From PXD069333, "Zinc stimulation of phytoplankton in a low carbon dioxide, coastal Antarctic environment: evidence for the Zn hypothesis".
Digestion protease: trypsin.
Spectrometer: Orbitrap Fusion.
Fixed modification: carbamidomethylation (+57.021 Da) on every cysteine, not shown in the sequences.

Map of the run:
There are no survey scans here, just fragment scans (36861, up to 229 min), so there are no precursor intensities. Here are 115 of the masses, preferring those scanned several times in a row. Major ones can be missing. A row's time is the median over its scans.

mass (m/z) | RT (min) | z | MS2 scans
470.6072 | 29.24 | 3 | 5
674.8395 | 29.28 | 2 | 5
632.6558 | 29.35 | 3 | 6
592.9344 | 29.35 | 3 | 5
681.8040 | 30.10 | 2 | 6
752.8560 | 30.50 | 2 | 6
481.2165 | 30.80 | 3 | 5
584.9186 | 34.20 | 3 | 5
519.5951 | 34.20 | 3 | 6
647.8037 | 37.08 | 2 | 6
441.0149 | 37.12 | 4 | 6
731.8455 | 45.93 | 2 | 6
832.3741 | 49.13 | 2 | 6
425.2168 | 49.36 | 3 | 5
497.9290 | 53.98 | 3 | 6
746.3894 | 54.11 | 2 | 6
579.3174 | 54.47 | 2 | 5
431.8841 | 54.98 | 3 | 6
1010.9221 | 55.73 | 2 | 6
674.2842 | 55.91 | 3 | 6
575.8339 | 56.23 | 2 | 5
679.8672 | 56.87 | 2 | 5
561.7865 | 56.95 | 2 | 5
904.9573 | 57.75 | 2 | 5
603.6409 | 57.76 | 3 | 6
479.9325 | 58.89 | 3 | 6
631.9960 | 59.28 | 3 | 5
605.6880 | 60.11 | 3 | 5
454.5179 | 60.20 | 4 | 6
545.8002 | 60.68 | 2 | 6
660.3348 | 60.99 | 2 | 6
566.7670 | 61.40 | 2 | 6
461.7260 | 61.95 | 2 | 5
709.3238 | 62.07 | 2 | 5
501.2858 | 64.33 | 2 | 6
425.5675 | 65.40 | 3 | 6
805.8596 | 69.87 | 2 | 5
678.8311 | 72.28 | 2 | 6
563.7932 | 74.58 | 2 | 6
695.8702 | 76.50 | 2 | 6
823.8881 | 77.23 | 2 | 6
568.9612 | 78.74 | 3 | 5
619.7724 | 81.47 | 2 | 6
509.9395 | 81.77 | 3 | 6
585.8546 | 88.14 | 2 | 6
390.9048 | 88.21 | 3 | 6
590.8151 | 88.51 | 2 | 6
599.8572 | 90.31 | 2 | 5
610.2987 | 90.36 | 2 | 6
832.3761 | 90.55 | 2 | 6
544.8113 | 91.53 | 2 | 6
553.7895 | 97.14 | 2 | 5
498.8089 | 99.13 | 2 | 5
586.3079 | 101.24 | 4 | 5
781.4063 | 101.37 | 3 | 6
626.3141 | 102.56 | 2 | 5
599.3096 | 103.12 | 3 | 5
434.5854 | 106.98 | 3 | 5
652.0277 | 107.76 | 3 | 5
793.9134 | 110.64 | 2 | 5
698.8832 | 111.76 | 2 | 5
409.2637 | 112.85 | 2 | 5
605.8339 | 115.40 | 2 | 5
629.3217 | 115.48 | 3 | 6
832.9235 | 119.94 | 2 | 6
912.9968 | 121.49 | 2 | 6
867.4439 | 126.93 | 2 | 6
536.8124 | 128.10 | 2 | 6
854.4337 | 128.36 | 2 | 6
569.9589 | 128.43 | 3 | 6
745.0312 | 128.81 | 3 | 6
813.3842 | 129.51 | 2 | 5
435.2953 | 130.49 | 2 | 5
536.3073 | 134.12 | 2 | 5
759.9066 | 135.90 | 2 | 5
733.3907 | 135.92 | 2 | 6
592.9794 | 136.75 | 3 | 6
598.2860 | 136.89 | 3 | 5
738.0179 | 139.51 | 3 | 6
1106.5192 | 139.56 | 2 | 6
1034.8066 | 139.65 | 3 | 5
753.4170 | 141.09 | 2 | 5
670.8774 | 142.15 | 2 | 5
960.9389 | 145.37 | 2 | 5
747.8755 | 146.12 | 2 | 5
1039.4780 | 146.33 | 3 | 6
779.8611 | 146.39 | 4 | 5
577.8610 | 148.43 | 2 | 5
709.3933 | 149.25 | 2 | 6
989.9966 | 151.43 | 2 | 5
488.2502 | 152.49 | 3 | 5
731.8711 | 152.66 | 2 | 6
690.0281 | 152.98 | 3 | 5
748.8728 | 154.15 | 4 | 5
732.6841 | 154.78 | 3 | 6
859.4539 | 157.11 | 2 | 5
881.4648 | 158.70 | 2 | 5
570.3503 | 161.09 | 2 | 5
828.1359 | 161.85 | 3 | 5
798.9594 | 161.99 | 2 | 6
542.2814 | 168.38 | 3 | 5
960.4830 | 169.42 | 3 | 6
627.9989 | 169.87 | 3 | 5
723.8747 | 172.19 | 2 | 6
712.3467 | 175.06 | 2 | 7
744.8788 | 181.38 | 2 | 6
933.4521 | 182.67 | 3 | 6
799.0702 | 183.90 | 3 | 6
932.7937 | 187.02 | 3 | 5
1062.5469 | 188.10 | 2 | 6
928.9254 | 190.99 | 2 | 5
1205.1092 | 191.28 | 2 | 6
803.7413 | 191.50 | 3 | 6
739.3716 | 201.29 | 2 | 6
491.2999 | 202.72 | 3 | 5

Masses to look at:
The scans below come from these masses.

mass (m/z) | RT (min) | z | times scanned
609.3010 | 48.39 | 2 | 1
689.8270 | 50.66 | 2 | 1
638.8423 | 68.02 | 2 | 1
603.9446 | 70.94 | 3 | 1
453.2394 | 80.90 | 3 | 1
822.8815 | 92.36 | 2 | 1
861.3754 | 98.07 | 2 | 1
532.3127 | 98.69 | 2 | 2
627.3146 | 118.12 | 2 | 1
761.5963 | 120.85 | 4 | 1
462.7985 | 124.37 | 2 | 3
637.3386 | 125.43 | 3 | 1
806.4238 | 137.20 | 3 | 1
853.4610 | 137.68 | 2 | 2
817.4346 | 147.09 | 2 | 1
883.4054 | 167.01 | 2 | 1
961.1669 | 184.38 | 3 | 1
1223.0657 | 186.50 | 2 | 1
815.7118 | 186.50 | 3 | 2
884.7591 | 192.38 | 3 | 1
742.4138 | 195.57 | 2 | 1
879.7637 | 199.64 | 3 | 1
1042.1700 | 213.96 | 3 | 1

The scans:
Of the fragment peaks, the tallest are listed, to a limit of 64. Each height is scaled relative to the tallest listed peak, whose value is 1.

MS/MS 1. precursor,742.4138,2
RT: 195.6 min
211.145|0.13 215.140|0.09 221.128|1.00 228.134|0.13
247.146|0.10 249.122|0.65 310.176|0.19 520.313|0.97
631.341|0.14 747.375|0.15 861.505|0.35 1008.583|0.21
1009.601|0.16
Proposed sequence: TFVQFVLEPLYK (prob. 85%)
Peak identities: 310.18 y2, 520.31 y4, 861.51 y7, 1008.58 y8, 249.12 b2, 631.34 y5-H2O, 221.13 a2, 211.15 PL internal, 228.13 VQ internal, 247.15 FV internal

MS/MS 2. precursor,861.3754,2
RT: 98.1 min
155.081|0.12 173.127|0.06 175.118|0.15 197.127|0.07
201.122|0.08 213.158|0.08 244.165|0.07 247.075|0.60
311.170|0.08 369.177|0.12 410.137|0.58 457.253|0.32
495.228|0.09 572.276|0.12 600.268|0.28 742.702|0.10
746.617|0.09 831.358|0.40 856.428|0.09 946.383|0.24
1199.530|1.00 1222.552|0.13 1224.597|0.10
Proposed sequence: MDYIPGVDGSDDGQPR (prob. 99%)
Peak identities: 175.12 y1, 457.25 y4, 572.28 y5, 831.36 y8, 946.38 y9, 1199.53 y12, 600.27 y12^2, 247.08 b2, 410.14 b3, 155.08 PG internal, 369.18 PGVD internal

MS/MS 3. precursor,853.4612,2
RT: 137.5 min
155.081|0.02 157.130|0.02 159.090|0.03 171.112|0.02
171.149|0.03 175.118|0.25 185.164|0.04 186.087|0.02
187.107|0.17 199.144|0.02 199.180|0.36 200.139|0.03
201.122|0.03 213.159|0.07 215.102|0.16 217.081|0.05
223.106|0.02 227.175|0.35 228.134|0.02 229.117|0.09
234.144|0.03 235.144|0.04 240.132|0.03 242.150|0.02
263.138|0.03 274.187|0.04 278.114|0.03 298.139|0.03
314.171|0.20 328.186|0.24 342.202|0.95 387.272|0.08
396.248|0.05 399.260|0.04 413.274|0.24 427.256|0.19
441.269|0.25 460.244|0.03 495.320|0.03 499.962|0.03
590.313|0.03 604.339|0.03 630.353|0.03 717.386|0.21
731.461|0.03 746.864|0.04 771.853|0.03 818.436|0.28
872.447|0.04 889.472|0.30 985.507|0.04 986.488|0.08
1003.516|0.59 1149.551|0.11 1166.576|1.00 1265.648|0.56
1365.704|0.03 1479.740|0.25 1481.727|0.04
Proposed sequence: ILDVVYNATSNELVR (prob. 99%)
Peak identities: 175.12 y1, 274.19 y2, 387.27 y3, 630.35 y5, 717.39 y6, 818.44 y7, 889.47 y8, 1003.52 y9, 1166.58 y10, 1265.65 y11, 1479.74 y13, 227.18 b2, 342.20 b3, 441.27 b4, 872.45 y8-NH3, 985.51 y9-H2O, 986.49 y9-NH3, 1149.55 y10-NH3, 199.18 a2, 413.27 a4, 171.15 VV-CO internal, 185.16 LV-CO internal, 186.09 NA internal, 187.11 DV-CO internal, 199.14 VV internal, 201.12 LD-CO internal, 213.16 LV internal, 215.10 DV internal, 229.12 LD internal, 235.14 VY-CO internal, 263.14 VY internal, 278.11 YN internal, 314.17 DVV internal, 328.19 LDV internal, 427.26 LDVV internal

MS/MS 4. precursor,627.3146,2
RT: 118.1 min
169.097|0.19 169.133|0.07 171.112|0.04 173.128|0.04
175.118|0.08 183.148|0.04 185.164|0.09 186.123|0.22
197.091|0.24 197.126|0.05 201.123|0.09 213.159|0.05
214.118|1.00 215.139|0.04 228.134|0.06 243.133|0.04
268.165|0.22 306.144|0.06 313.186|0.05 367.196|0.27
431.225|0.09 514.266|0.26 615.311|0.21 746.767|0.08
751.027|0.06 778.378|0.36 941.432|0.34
Proposed sequence: VNVYYTFGYK (prob. 99%)
Peak identities: 367.20 y3, 514.27 y4, 615.31 y5, 778.38 y6, 941.43 y7, 214.12 b2, 313.19 b3, 197.09 b2-NH3, 186.12 a2, 306.14 TFG internal

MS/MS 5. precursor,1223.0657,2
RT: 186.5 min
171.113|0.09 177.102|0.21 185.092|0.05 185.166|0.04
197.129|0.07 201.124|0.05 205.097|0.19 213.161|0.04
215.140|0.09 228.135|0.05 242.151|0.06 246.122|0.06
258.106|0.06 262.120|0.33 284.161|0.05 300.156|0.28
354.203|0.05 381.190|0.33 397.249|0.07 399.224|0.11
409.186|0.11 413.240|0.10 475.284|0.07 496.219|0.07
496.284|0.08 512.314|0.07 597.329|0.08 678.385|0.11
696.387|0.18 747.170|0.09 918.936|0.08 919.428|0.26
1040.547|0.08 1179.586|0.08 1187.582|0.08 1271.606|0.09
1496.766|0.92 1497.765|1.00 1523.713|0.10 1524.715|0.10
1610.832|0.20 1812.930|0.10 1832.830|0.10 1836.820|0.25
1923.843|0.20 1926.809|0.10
Proposed sequence: GFGFISPTDGGDDLFCHFSQIK (prob. 90%)
Peak identities: 475.28 y4, 919.43 y7, 1179.59 y9, 1523.71 y13, 1836.82 y16, 1923.84 y17, 205.10 b2, 262.12 b3, 409.19 b4, 177.10 a2, 381.19 a4, 399.22 ISPT internal, 1524.72 y13+i

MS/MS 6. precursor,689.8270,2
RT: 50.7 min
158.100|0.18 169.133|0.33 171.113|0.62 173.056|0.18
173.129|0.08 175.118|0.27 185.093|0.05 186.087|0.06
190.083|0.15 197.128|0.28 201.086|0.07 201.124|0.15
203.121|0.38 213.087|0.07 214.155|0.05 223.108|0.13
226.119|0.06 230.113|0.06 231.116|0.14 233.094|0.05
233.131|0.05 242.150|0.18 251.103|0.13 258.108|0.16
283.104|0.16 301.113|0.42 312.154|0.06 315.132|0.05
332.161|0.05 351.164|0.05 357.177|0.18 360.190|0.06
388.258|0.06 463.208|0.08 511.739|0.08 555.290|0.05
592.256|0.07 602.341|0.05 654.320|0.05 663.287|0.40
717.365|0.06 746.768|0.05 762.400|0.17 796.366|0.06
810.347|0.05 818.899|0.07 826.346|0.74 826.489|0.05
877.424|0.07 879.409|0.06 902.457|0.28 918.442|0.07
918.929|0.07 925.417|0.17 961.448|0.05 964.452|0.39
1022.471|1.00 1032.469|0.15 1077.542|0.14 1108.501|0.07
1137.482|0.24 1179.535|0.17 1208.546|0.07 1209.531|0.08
Proposed sequence: VAADPVYAEQCR (prob. 99%)
Peak identities: 175.12 y1, 463.21 y3, 592.26 y4, 663.29 y5, 826.35 y6, 925.42 y7, 1022.47 y8, 511.74 y8^2, 1208.55 y10, 171.11 b2, 242.15 b3, 357.18 b4, 214.16 a3, 169.13 PV-CO internal, 185.09 DP-CO internal, 197.13 PV internal, 201.09 AE internal, 213.09 DP internal, 230.11 EQ-CO internal, 258.11 EQ internal, 312.15 DPV internal, 360.19 PVY internal

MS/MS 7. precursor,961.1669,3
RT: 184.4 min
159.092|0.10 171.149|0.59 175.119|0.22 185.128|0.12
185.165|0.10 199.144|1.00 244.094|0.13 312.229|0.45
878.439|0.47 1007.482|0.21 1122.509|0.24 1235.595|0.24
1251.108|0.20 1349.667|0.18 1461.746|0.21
Proposed sequence: VVLAAAM[Oxidation]WNTPHIIILDEPTNYLDR (prob. 90%)
Peak identities: 175.12 y1, 878.44 y7, 1007.48 y8, 1122.51 y9, 1235.60 y10, 199.14 b2, 312.23 b3, 171.15 a2, 185.13 LA internal, 159.09 imm W

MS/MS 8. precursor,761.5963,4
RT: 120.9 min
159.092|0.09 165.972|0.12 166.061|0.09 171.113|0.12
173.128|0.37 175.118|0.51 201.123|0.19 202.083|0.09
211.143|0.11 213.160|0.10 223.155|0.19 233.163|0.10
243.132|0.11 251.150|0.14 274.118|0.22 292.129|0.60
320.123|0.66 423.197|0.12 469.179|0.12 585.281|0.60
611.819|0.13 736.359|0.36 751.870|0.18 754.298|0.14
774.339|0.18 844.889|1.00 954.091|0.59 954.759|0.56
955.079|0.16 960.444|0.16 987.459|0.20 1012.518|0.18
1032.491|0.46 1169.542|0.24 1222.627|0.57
Proposed sequence: no peptide assigned

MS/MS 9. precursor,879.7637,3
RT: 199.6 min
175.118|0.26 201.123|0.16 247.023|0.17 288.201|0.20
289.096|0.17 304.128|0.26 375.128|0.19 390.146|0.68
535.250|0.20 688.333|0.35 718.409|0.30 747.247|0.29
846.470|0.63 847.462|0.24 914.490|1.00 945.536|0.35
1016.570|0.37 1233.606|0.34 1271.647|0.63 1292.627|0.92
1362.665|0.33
Proposed sequence: ITDGAMVVVDCIEGCAVQTETVLR picked at isotope +1 (prob. 90%)
Peak identities: 175.12 y1, 288.20 y2, 718.41 y6, 846.47 y7, 945.54 y8, 1016.57 y9, 1233.61 y11, 1362.67 y12, 688.33 b7, 289.10 GCA internal

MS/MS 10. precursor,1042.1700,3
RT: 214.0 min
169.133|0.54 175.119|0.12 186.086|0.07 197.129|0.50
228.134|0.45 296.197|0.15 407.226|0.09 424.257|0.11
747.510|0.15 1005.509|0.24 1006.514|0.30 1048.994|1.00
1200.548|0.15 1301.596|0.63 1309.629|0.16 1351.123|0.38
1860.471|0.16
Proposed sequence: LNPVVGFWDPLDIVNDDTSPETIGWFR, carrying a sodium ion in place of a proton (+21.982 Da) at an undetermined site (prob. 40%)
Peak identities: 175.12 y1, 1005.51 y8, 1048.99 y18^2, 1301.60 y22^2, 1351.12 y23^2, 228.13 b2, 424.26 b4, 407.23 b4-NH3, 169.13 PV-CO internal, 197.13 PV internal, 296.20 PVV internal, 1006.51 y8+i

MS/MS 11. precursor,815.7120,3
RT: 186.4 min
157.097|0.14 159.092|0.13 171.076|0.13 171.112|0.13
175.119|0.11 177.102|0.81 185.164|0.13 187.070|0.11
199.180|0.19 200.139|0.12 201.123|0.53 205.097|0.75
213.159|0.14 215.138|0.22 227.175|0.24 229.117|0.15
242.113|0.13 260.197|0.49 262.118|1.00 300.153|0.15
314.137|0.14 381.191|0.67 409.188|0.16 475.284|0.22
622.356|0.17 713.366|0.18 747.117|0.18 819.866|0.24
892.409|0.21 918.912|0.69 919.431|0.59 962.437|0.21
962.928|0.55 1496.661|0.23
The same neutral mass as scan 5, at another charge and at about the same time. The peaks in common include that scan's b2, b3, b4 and y4.
Proposed sequence: GFGFISPTDGGDDLFCHFSQIK (prob. 90%)
Peak identities: 260.20 y2, 475.28 y4, 622.36 y5, 819.87 y14^2, 918.91 y16^2, 962.44 y17^2, 205.10 b2, 262.12 b3, 409.19 b4, 177.10 a2, 381.19 a4, 201.12 IS internal, 229.12 DL internal, 314.14 PTD internal

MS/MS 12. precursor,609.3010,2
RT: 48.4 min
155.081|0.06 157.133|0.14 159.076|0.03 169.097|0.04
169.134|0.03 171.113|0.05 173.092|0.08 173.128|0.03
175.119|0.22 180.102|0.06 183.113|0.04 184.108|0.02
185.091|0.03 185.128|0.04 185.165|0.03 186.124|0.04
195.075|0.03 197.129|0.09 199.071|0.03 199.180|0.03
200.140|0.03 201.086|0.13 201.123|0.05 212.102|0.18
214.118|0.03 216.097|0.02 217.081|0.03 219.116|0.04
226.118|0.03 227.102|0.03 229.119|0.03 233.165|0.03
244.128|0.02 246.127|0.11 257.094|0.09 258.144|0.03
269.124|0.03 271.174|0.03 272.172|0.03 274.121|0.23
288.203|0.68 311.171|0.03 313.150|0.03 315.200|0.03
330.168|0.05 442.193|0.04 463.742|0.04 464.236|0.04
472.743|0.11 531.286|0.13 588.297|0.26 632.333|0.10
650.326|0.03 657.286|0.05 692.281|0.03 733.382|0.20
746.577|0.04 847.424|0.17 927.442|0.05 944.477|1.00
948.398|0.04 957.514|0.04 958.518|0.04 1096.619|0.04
Proposed sequence: LCPNTTGADLR (prob. 98%)
Peak identities: 175.12 y1, 288.20 y2, 531.29 y5, 632.33 y6, 733.38 y7, 847.42 y8, 944.48 y9, 472.74 y9^2, 274.12 b2, 271.17 y2-NH3, 463.74 y9-H2O^2, 246.13 a2, 159.08 TG internal, 184.11 PN-CO internal, 201.12 DL-CO internal, 212.10 PN internal, 216.10 NT internal, 229.12 DL internal, 313.15 PNT internal

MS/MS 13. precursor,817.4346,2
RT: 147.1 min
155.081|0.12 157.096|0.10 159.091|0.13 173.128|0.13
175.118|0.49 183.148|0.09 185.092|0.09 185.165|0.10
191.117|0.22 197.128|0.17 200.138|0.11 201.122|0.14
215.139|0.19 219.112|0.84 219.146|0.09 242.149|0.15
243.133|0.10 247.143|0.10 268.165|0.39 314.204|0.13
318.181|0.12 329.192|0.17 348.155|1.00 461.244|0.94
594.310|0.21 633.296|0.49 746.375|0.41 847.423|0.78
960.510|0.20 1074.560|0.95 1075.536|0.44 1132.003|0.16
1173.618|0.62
Proposed sequence: FAEIVNLTLGDGTQR (prob. 99%)
Peak identities: 175.12 y1, 633.30 y6, 746.38 y7, 847.42 y8, 960.51 y9, 1074.56 y10, 219.11 b2, 348.16 b3, 461.24 b4, 1173.62 b11, 191.12 a2, 197.13 LT-H2O internal, 215.14 LT internal, 243.13 EI internal

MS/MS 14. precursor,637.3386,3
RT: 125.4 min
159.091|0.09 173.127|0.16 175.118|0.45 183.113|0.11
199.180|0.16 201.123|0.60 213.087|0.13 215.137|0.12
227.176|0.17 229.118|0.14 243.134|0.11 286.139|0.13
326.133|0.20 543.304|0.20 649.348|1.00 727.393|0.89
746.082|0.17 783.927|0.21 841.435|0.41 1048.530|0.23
Proposed sequence: EVDIGVPDENGRLEVLR (prob. 90%)
Peak identities: 175.12 y1, 543.30 y9^2, 649.35 y11^2, 727.39 y13^2, 783.93 y14^2, 841.44 y15^2, 229.12 b2, 326.13 b3-H2O, 201.12 a2, 213.09 PD internal, 215.14 LE-CO internal, 243.13 LE internal, 286.14 DIG internal

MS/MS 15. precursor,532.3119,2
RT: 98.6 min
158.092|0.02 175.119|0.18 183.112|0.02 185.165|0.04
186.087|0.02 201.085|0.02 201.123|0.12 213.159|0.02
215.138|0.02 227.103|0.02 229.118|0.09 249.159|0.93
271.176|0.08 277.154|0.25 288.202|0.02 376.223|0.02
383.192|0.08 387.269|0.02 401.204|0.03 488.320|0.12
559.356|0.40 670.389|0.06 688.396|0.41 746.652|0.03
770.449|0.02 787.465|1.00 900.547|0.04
Proposed sequence: YIVEATVLR (prob. 99%)
Peak identities: 175.12 y1, 288.20 y2, 387.27 y3, 488.32 y4, 559.36 y5, 688.40 y6, 787.47 y7, 900.55 y8, 277.15 b2, 376.22 b3, 158.09 y1-NH3, 271.18 y2-NH3, 670.39 y6-H2O, 249.16 a2, 183.11 TV-H2O internal, 185.17 IV-CO internal, 201.09 EA internal, 201.12 TV internal, 213.16 IV internal, 229.12 VE internal, 401.20 VEAT internal

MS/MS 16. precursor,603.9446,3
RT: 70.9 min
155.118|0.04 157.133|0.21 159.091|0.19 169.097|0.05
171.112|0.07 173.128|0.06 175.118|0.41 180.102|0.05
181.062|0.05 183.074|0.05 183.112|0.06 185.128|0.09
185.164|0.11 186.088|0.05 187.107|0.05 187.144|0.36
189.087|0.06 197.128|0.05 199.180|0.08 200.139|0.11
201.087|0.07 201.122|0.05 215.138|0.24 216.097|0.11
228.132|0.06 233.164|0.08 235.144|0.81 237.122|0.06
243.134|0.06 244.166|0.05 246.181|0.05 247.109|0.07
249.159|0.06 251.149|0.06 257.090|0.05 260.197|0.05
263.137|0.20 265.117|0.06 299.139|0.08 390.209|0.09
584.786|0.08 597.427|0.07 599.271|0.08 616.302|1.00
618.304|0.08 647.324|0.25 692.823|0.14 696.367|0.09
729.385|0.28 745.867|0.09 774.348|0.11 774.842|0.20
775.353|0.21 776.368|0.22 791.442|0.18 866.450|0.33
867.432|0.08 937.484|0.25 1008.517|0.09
Proposed sequence: VYYTDCAAHLPESQR (prob. 99%)
Peak identities: 175.12 y1, 390.21 y3, 616.30 y5, 729.39 y6, 866.45 y7, 937.48 y8, 1008.52 y9, 584.79 y10^2, 692.82 y12^2, 774.35 y13^2, 263.14 b2, 599.27 y5-NH3, 235.14 a2, 216.10 SQ internal, 237.12 YT-CO internal, 247.11 YT-H2O internal, 251.15 HL internal, 265.12 YT internal

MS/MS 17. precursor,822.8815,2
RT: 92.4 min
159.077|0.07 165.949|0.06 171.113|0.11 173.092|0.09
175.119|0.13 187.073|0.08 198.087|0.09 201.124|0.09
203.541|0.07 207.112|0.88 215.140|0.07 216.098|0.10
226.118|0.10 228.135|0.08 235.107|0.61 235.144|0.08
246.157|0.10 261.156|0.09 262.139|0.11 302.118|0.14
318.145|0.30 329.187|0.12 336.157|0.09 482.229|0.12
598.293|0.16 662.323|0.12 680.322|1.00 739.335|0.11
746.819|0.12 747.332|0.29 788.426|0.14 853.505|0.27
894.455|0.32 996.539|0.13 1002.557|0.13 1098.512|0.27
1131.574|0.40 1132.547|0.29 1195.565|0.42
Proposed sequence: SFTNPGM[Oxidation]TLPTGYDK (prob. 99%)
Peak identities: 262.14 y2, 680.32 y6, 894.46 y8, 1098.51 y10, 1195.57 y11, 235.11 b2, 336.16 b3, 318.15 b3-H2O, 207.11 a2, 159.08 TG internal, 198.09 TN-H2O internal, 215.14 TL internal, 216.10 TN internal, 302.12 PGM[Oxidation] internal

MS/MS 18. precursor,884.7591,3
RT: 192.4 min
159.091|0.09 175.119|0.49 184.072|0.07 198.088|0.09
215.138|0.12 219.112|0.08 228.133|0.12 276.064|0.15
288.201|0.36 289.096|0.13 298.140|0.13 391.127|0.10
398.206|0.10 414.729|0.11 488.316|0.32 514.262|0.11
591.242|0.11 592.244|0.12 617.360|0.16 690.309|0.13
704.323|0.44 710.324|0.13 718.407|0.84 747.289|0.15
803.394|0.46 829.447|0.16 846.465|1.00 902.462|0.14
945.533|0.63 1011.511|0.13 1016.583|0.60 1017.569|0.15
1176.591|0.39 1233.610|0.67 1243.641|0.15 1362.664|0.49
Proposed sequence: ITDGAM[Oxidation]VVVDCIEGCAVQTETVLR (prob. 99%)
Peak identities: 175.12 y1, 288.20 y2, 488.32 y4, 617.36 y5, 718.41 y6, 846.47 y7, 945.53 y8, 1176.59 y10, 1362.66 y12, 215.14 b2, 704.32 b7, 803.39 b8, 902.46 b9, 414.73 y7-H2O^2, 228.13 VQ internal, 276.06 DC internal, 289.10 GCA internal, 391.13 DGAM[Oxidation] internal

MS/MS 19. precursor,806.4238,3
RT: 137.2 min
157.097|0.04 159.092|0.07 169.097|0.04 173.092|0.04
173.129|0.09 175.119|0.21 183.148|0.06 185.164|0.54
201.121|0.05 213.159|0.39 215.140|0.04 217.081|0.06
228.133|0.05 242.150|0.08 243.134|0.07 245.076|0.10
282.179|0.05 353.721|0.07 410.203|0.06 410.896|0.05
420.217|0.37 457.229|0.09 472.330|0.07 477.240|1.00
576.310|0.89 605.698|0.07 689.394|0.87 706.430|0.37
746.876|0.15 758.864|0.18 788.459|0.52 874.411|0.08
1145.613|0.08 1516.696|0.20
Proposed sequence: VLEDADVSKSEVDEIVLVGGSTR (prob. 90%)
Peak identities: 175.12 y1, 420.22 y4, 477.24 y5, 576.31 y6, 689.39 y7, 788.46 y8, 1145.61 y11, 213.16 b2, 457.23 b4, 1516.70 b14, 185.16 a2, 157.10 VG internal, 215.14 LE-CO internal, 217.08 SE internal, 243.13 LE internal, 245.08 ED internal

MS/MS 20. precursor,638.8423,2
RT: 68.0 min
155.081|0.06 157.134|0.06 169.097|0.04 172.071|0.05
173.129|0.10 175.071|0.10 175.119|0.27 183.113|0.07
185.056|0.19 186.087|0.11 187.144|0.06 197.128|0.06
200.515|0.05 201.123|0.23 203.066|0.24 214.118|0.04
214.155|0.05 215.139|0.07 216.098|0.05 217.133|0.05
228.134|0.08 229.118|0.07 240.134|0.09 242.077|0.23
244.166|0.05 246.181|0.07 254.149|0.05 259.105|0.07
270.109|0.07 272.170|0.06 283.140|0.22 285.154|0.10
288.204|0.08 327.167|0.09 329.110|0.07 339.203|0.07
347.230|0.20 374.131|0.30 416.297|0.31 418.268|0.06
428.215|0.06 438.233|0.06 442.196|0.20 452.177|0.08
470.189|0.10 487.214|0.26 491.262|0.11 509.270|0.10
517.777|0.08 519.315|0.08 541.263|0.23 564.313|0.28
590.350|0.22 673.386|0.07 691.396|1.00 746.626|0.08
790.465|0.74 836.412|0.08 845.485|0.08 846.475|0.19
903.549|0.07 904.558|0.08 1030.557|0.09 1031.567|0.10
Proposed sequence: DSGNLVTATATVK (prob. 99%)
Peak identities: 246.18 y2, 347.23 y3, 418.27 y4, 519.32 y5, 590.35 y6, 691.40 y7, 790.47 y8, 903.55 y9, 203.07 b2, 374.13 b4, 487.21 b5, 673.39 y7-H2O, 185.06 b2-H2O, 242.08 b3-H2O, 470.19 b5-NH3, 175.07 a2, 172.07 GN internal, 173.13 VT-CO internal, 183.11 VT-H2O internal, 201.12 VT internal, 228.13 NL internal, 259.11 SGN internal, 285.15 GNL internal

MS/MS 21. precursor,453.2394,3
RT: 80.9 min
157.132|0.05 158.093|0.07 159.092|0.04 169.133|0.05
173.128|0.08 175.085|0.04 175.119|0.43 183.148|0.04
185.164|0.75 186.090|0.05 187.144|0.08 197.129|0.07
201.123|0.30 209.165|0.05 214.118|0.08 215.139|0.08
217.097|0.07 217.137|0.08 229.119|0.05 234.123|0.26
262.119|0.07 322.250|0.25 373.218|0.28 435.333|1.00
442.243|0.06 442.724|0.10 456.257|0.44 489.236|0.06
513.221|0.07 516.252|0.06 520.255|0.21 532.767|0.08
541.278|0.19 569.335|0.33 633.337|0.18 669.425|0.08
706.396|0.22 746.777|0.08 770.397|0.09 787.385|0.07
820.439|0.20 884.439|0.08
Proposed sequence: LVNFNHLM[Oxidation]PTR (prob. 99%)
Peak identities: 175.12 y1, 373.22 y3, 520.26 y4, 633.34 y5, 770.40 y6, 884.44 y7, 442.72 y7^2, 516.25 y8^2, 158.09 y1-NH3, 569.34 y5-CH4SO, 706.40 y6-CH4SO, 456.26 b4-H2O, 820.44 b7-H2O, 532.77 b9-H2O^2, 185.16 a2, 214.12 VN internal, 234.12 NF-CO internal, 262.12 NF internal, 513.22 NFNH internal

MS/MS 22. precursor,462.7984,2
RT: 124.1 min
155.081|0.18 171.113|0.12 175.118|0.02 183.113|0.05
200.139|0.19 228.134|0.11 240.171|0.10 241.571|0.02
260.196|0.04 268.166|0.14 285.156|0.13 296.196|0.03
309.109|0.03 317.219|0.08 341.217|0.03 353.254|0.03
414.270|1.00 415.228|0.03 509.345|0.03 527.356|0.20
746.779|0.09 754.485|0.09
Proposed sequence: GLNIIPGIK (prob. 99%)
Peak identities: 260.20 y2, 317.22 y3, 414.27 y4, 527.36 y5, 754.49 y7, 171.11 b2, 285.16 b3, 155.08 PG internal, 200.14 LN-CO internal, 228.13 LN internal, 268.17 IPG internal, 341.22 LNI internal

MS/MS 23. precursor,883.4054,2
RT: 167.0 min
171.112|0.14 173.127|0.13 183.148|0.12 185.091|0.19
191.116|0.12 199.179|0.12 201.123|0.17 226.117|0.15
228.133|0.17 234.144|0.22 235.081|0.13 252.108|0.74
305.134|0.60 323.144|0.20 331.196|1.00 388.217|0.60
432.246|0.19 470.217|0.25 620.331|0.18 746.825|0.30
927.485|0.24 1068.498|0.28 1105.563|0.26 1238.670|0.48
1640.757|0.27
Proposed sequence: HNAFLDWFDTSTPSK (prob. 90%)
Peak identities: 234.14 y2, 331.20 y3, 432.25 y4, 620.33 y6, 1068.50 y9, 252.11 b2, 323.14 b3, 470.22 b4, 235.08 b2-NH3, 305.13 b3-H2O, 185.09 PS internal

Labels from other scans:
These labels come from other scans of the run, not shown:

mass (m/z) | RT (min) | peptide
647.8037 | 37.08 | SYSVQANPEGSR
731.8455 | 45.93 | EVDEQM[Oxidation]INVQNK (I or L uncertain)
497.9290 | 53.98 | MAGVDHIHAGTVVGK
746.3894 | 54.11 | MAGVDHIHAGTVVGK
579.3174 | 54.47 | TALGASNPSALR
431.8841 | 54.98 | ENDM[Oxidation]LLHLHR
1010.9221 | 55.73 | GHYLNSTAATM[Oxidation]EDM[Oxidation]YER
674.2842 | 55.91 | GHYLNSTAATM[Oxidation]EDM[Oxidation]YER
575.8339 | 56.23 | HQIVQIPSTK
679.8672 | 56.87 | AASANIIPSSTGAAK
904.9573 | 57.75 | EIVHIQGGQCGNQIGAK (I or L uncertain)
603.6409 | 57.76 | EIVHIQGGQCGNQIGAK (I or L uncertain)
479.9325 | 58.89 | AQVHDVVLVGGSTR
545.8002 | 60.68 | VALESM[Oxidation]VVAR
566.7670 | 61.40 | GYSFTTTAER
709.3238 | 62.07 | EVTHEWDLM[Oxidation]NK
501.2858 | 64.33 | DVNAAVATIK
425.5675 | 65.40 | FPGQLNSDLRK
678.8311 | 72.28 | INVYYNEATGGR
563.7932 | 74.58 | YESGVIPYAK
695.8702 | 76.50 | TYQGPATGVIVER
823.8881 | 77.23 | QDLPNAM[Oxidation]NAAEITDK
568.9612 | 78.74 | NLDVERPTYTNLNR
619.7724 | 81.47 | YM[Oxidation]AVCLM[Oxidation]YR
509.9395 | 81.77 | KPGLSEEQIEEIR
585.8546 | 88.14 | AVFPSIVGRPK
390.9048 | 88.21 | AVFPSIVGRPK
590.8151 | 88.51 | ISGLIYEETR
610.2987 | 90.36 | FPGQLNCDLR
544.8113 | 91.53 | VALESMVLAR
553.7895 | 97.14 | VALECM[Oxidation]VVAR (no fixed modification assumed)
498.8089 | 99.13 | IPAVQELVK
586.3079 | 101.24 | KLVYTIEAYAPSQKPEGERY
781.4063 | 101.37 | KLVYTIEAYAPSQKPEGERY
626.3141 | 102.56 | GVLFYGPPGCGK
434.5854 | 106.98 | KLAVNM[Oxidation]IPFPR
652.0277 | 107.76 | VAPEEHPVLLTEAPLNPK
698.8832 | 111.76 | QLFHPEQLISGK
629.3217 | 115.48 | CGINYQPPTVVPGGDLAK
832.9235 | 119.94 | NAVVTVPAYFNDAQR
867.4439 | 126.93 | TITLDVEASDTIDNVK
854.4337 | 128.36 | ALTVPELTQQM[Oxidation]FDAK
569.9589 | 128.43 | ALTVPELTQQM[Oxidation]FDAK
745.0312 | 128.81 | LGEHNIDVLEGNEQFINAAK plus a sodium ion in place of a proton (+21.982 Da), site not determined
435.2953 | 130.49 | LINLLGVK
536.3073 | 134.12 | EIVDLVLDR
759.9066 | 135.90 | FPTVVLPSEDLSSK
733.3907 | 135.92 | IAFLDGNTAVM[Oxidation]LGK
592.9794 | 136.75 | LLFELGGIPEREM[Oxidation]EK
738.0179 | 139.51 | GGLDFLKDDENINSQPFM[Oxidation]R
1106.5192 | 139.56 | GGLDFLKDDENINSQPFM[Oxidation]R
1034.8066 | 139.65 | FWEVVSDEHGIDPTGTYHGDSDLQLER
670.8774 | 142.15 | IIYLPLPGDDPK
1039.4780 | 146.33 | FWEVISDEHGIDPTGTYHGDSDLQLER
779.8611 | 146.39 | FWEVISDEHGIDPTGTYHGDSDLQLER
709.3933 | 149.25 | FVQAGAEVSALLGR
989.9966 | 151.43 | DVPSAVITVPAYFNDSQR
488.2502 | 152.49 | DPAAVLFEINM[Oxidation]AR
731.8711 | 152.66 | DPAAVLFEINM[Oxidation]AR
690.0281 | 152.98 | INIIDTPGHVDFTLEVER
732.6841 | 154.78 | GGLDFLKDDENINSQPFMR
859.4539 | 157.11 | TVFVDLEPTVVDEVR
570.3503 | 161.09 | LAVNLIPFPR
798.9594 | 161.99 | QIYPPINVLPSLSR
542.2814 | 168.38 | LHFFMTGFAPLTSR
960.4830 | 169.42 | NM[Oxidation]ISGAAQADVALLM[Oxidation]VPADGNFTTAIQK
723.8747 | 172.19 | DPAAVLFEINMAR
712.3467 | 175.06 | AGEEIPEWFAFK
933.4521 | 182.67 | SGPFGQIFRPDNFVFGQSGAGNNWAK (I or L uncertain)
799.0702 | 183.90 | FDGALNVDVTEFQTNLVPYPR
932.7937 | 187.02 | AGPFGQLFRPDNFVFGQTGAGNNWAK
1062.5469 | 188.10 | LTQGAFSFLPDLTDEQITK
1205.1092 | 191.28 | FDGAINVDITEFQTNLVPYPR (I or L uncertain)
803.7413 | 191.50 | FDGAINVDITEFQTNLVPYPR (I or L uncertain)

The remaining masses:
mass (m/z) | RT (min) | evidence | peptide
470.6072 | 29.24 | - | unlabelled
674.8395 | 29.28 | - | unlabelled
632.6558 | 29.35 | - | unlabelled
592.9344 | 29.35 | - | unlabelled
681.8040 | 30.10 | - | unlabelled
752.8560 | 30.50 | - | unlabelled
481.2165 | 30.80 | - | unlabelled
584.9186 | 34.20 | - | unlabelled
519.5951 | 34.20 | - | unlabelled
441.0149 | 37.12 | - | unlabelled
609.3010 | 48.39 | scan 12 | LCPNTTGADLR
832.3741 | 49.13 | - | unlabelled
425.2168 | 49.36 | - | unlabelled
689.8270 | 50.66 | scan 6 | VAADPVYAEQCR
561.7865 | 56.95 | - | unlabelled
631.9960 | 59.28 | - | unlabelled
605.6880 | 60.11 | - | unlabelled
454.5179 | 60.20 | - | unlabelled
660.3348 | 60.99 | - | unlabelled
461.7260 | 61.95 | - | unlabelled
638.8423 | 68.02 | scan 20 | DSGNLVTATATVK
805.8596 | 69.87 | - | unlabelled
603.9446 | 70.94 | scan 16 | VYYTDCAAHLPESQR
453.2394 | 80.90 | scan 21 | LVNFNHLM[Oxidation]PTR
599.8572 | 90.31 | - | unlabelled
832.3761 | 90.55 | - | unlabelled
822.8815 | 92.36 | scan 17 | SFTNPGM[Oxidation]TLPTGYDK
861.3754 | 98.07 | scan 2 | MDYIPGVDGSDDGQPR
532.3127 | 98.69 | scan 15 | YIVEATVLR
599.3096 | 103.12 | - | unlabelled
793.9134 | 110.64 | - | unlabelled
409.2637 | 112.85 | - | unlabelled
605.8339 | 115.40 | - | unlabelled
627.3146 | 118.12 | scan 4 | VNVYYTFGYK
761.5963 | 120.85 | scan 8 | unlabelled
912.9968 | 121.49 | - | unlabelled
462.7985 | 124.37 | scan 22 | GLNIIPGIK
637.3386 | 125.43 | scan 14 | EVDIGVPDENGRLEVLR
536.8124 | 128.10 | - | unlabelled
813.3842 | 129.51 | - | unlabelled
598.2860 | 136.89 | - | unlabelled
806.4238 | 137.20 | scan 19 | VLEDADVSKSEVDEIVLVGGSTR
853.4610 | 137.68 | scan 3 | ILDVVYNATSNELVR
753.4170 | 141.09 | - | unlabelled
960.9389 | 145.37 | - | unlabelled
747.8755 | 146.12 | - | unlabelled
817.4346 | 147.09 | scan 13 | FAEIVNLTLGDGTQR
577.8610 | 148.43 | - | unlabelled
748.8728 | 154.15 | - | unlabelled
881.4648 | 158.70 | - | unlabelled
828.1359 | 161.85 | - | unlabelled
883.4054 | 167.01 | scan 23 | HNAFLDWFDTSTPSK
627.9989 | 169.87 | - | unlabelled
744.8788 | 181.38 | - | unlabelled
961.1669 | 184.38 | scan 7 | VVLAAAM[Oxidation]WNTPHIIILDEPTNYLDR
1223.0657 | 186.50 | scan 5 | GFGFISPTDGGDDLFCHFSQIK
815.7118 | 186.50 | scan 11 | GFGFISPTDGGDDLFCHFSQIK
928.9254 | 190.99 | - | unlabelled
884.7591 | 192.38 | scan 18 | ITDGAM[Oxidation]VVVDCIEGCAVQTETVLR
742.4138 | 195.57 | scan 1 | TFVQFVLEPLYK
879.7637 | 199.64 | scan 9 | ITDGAMVVVDCIEGCAVQTETVLR picked at isotope +1
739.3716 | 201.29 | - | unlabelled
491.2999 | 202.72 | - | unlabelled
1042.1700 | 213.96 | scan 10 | LNPVVGFWDPLDIVNDDTSPETIGWFR and a sodium ion in place of a proton (+21.982 Da), position not fixed by the fragments (only a guess)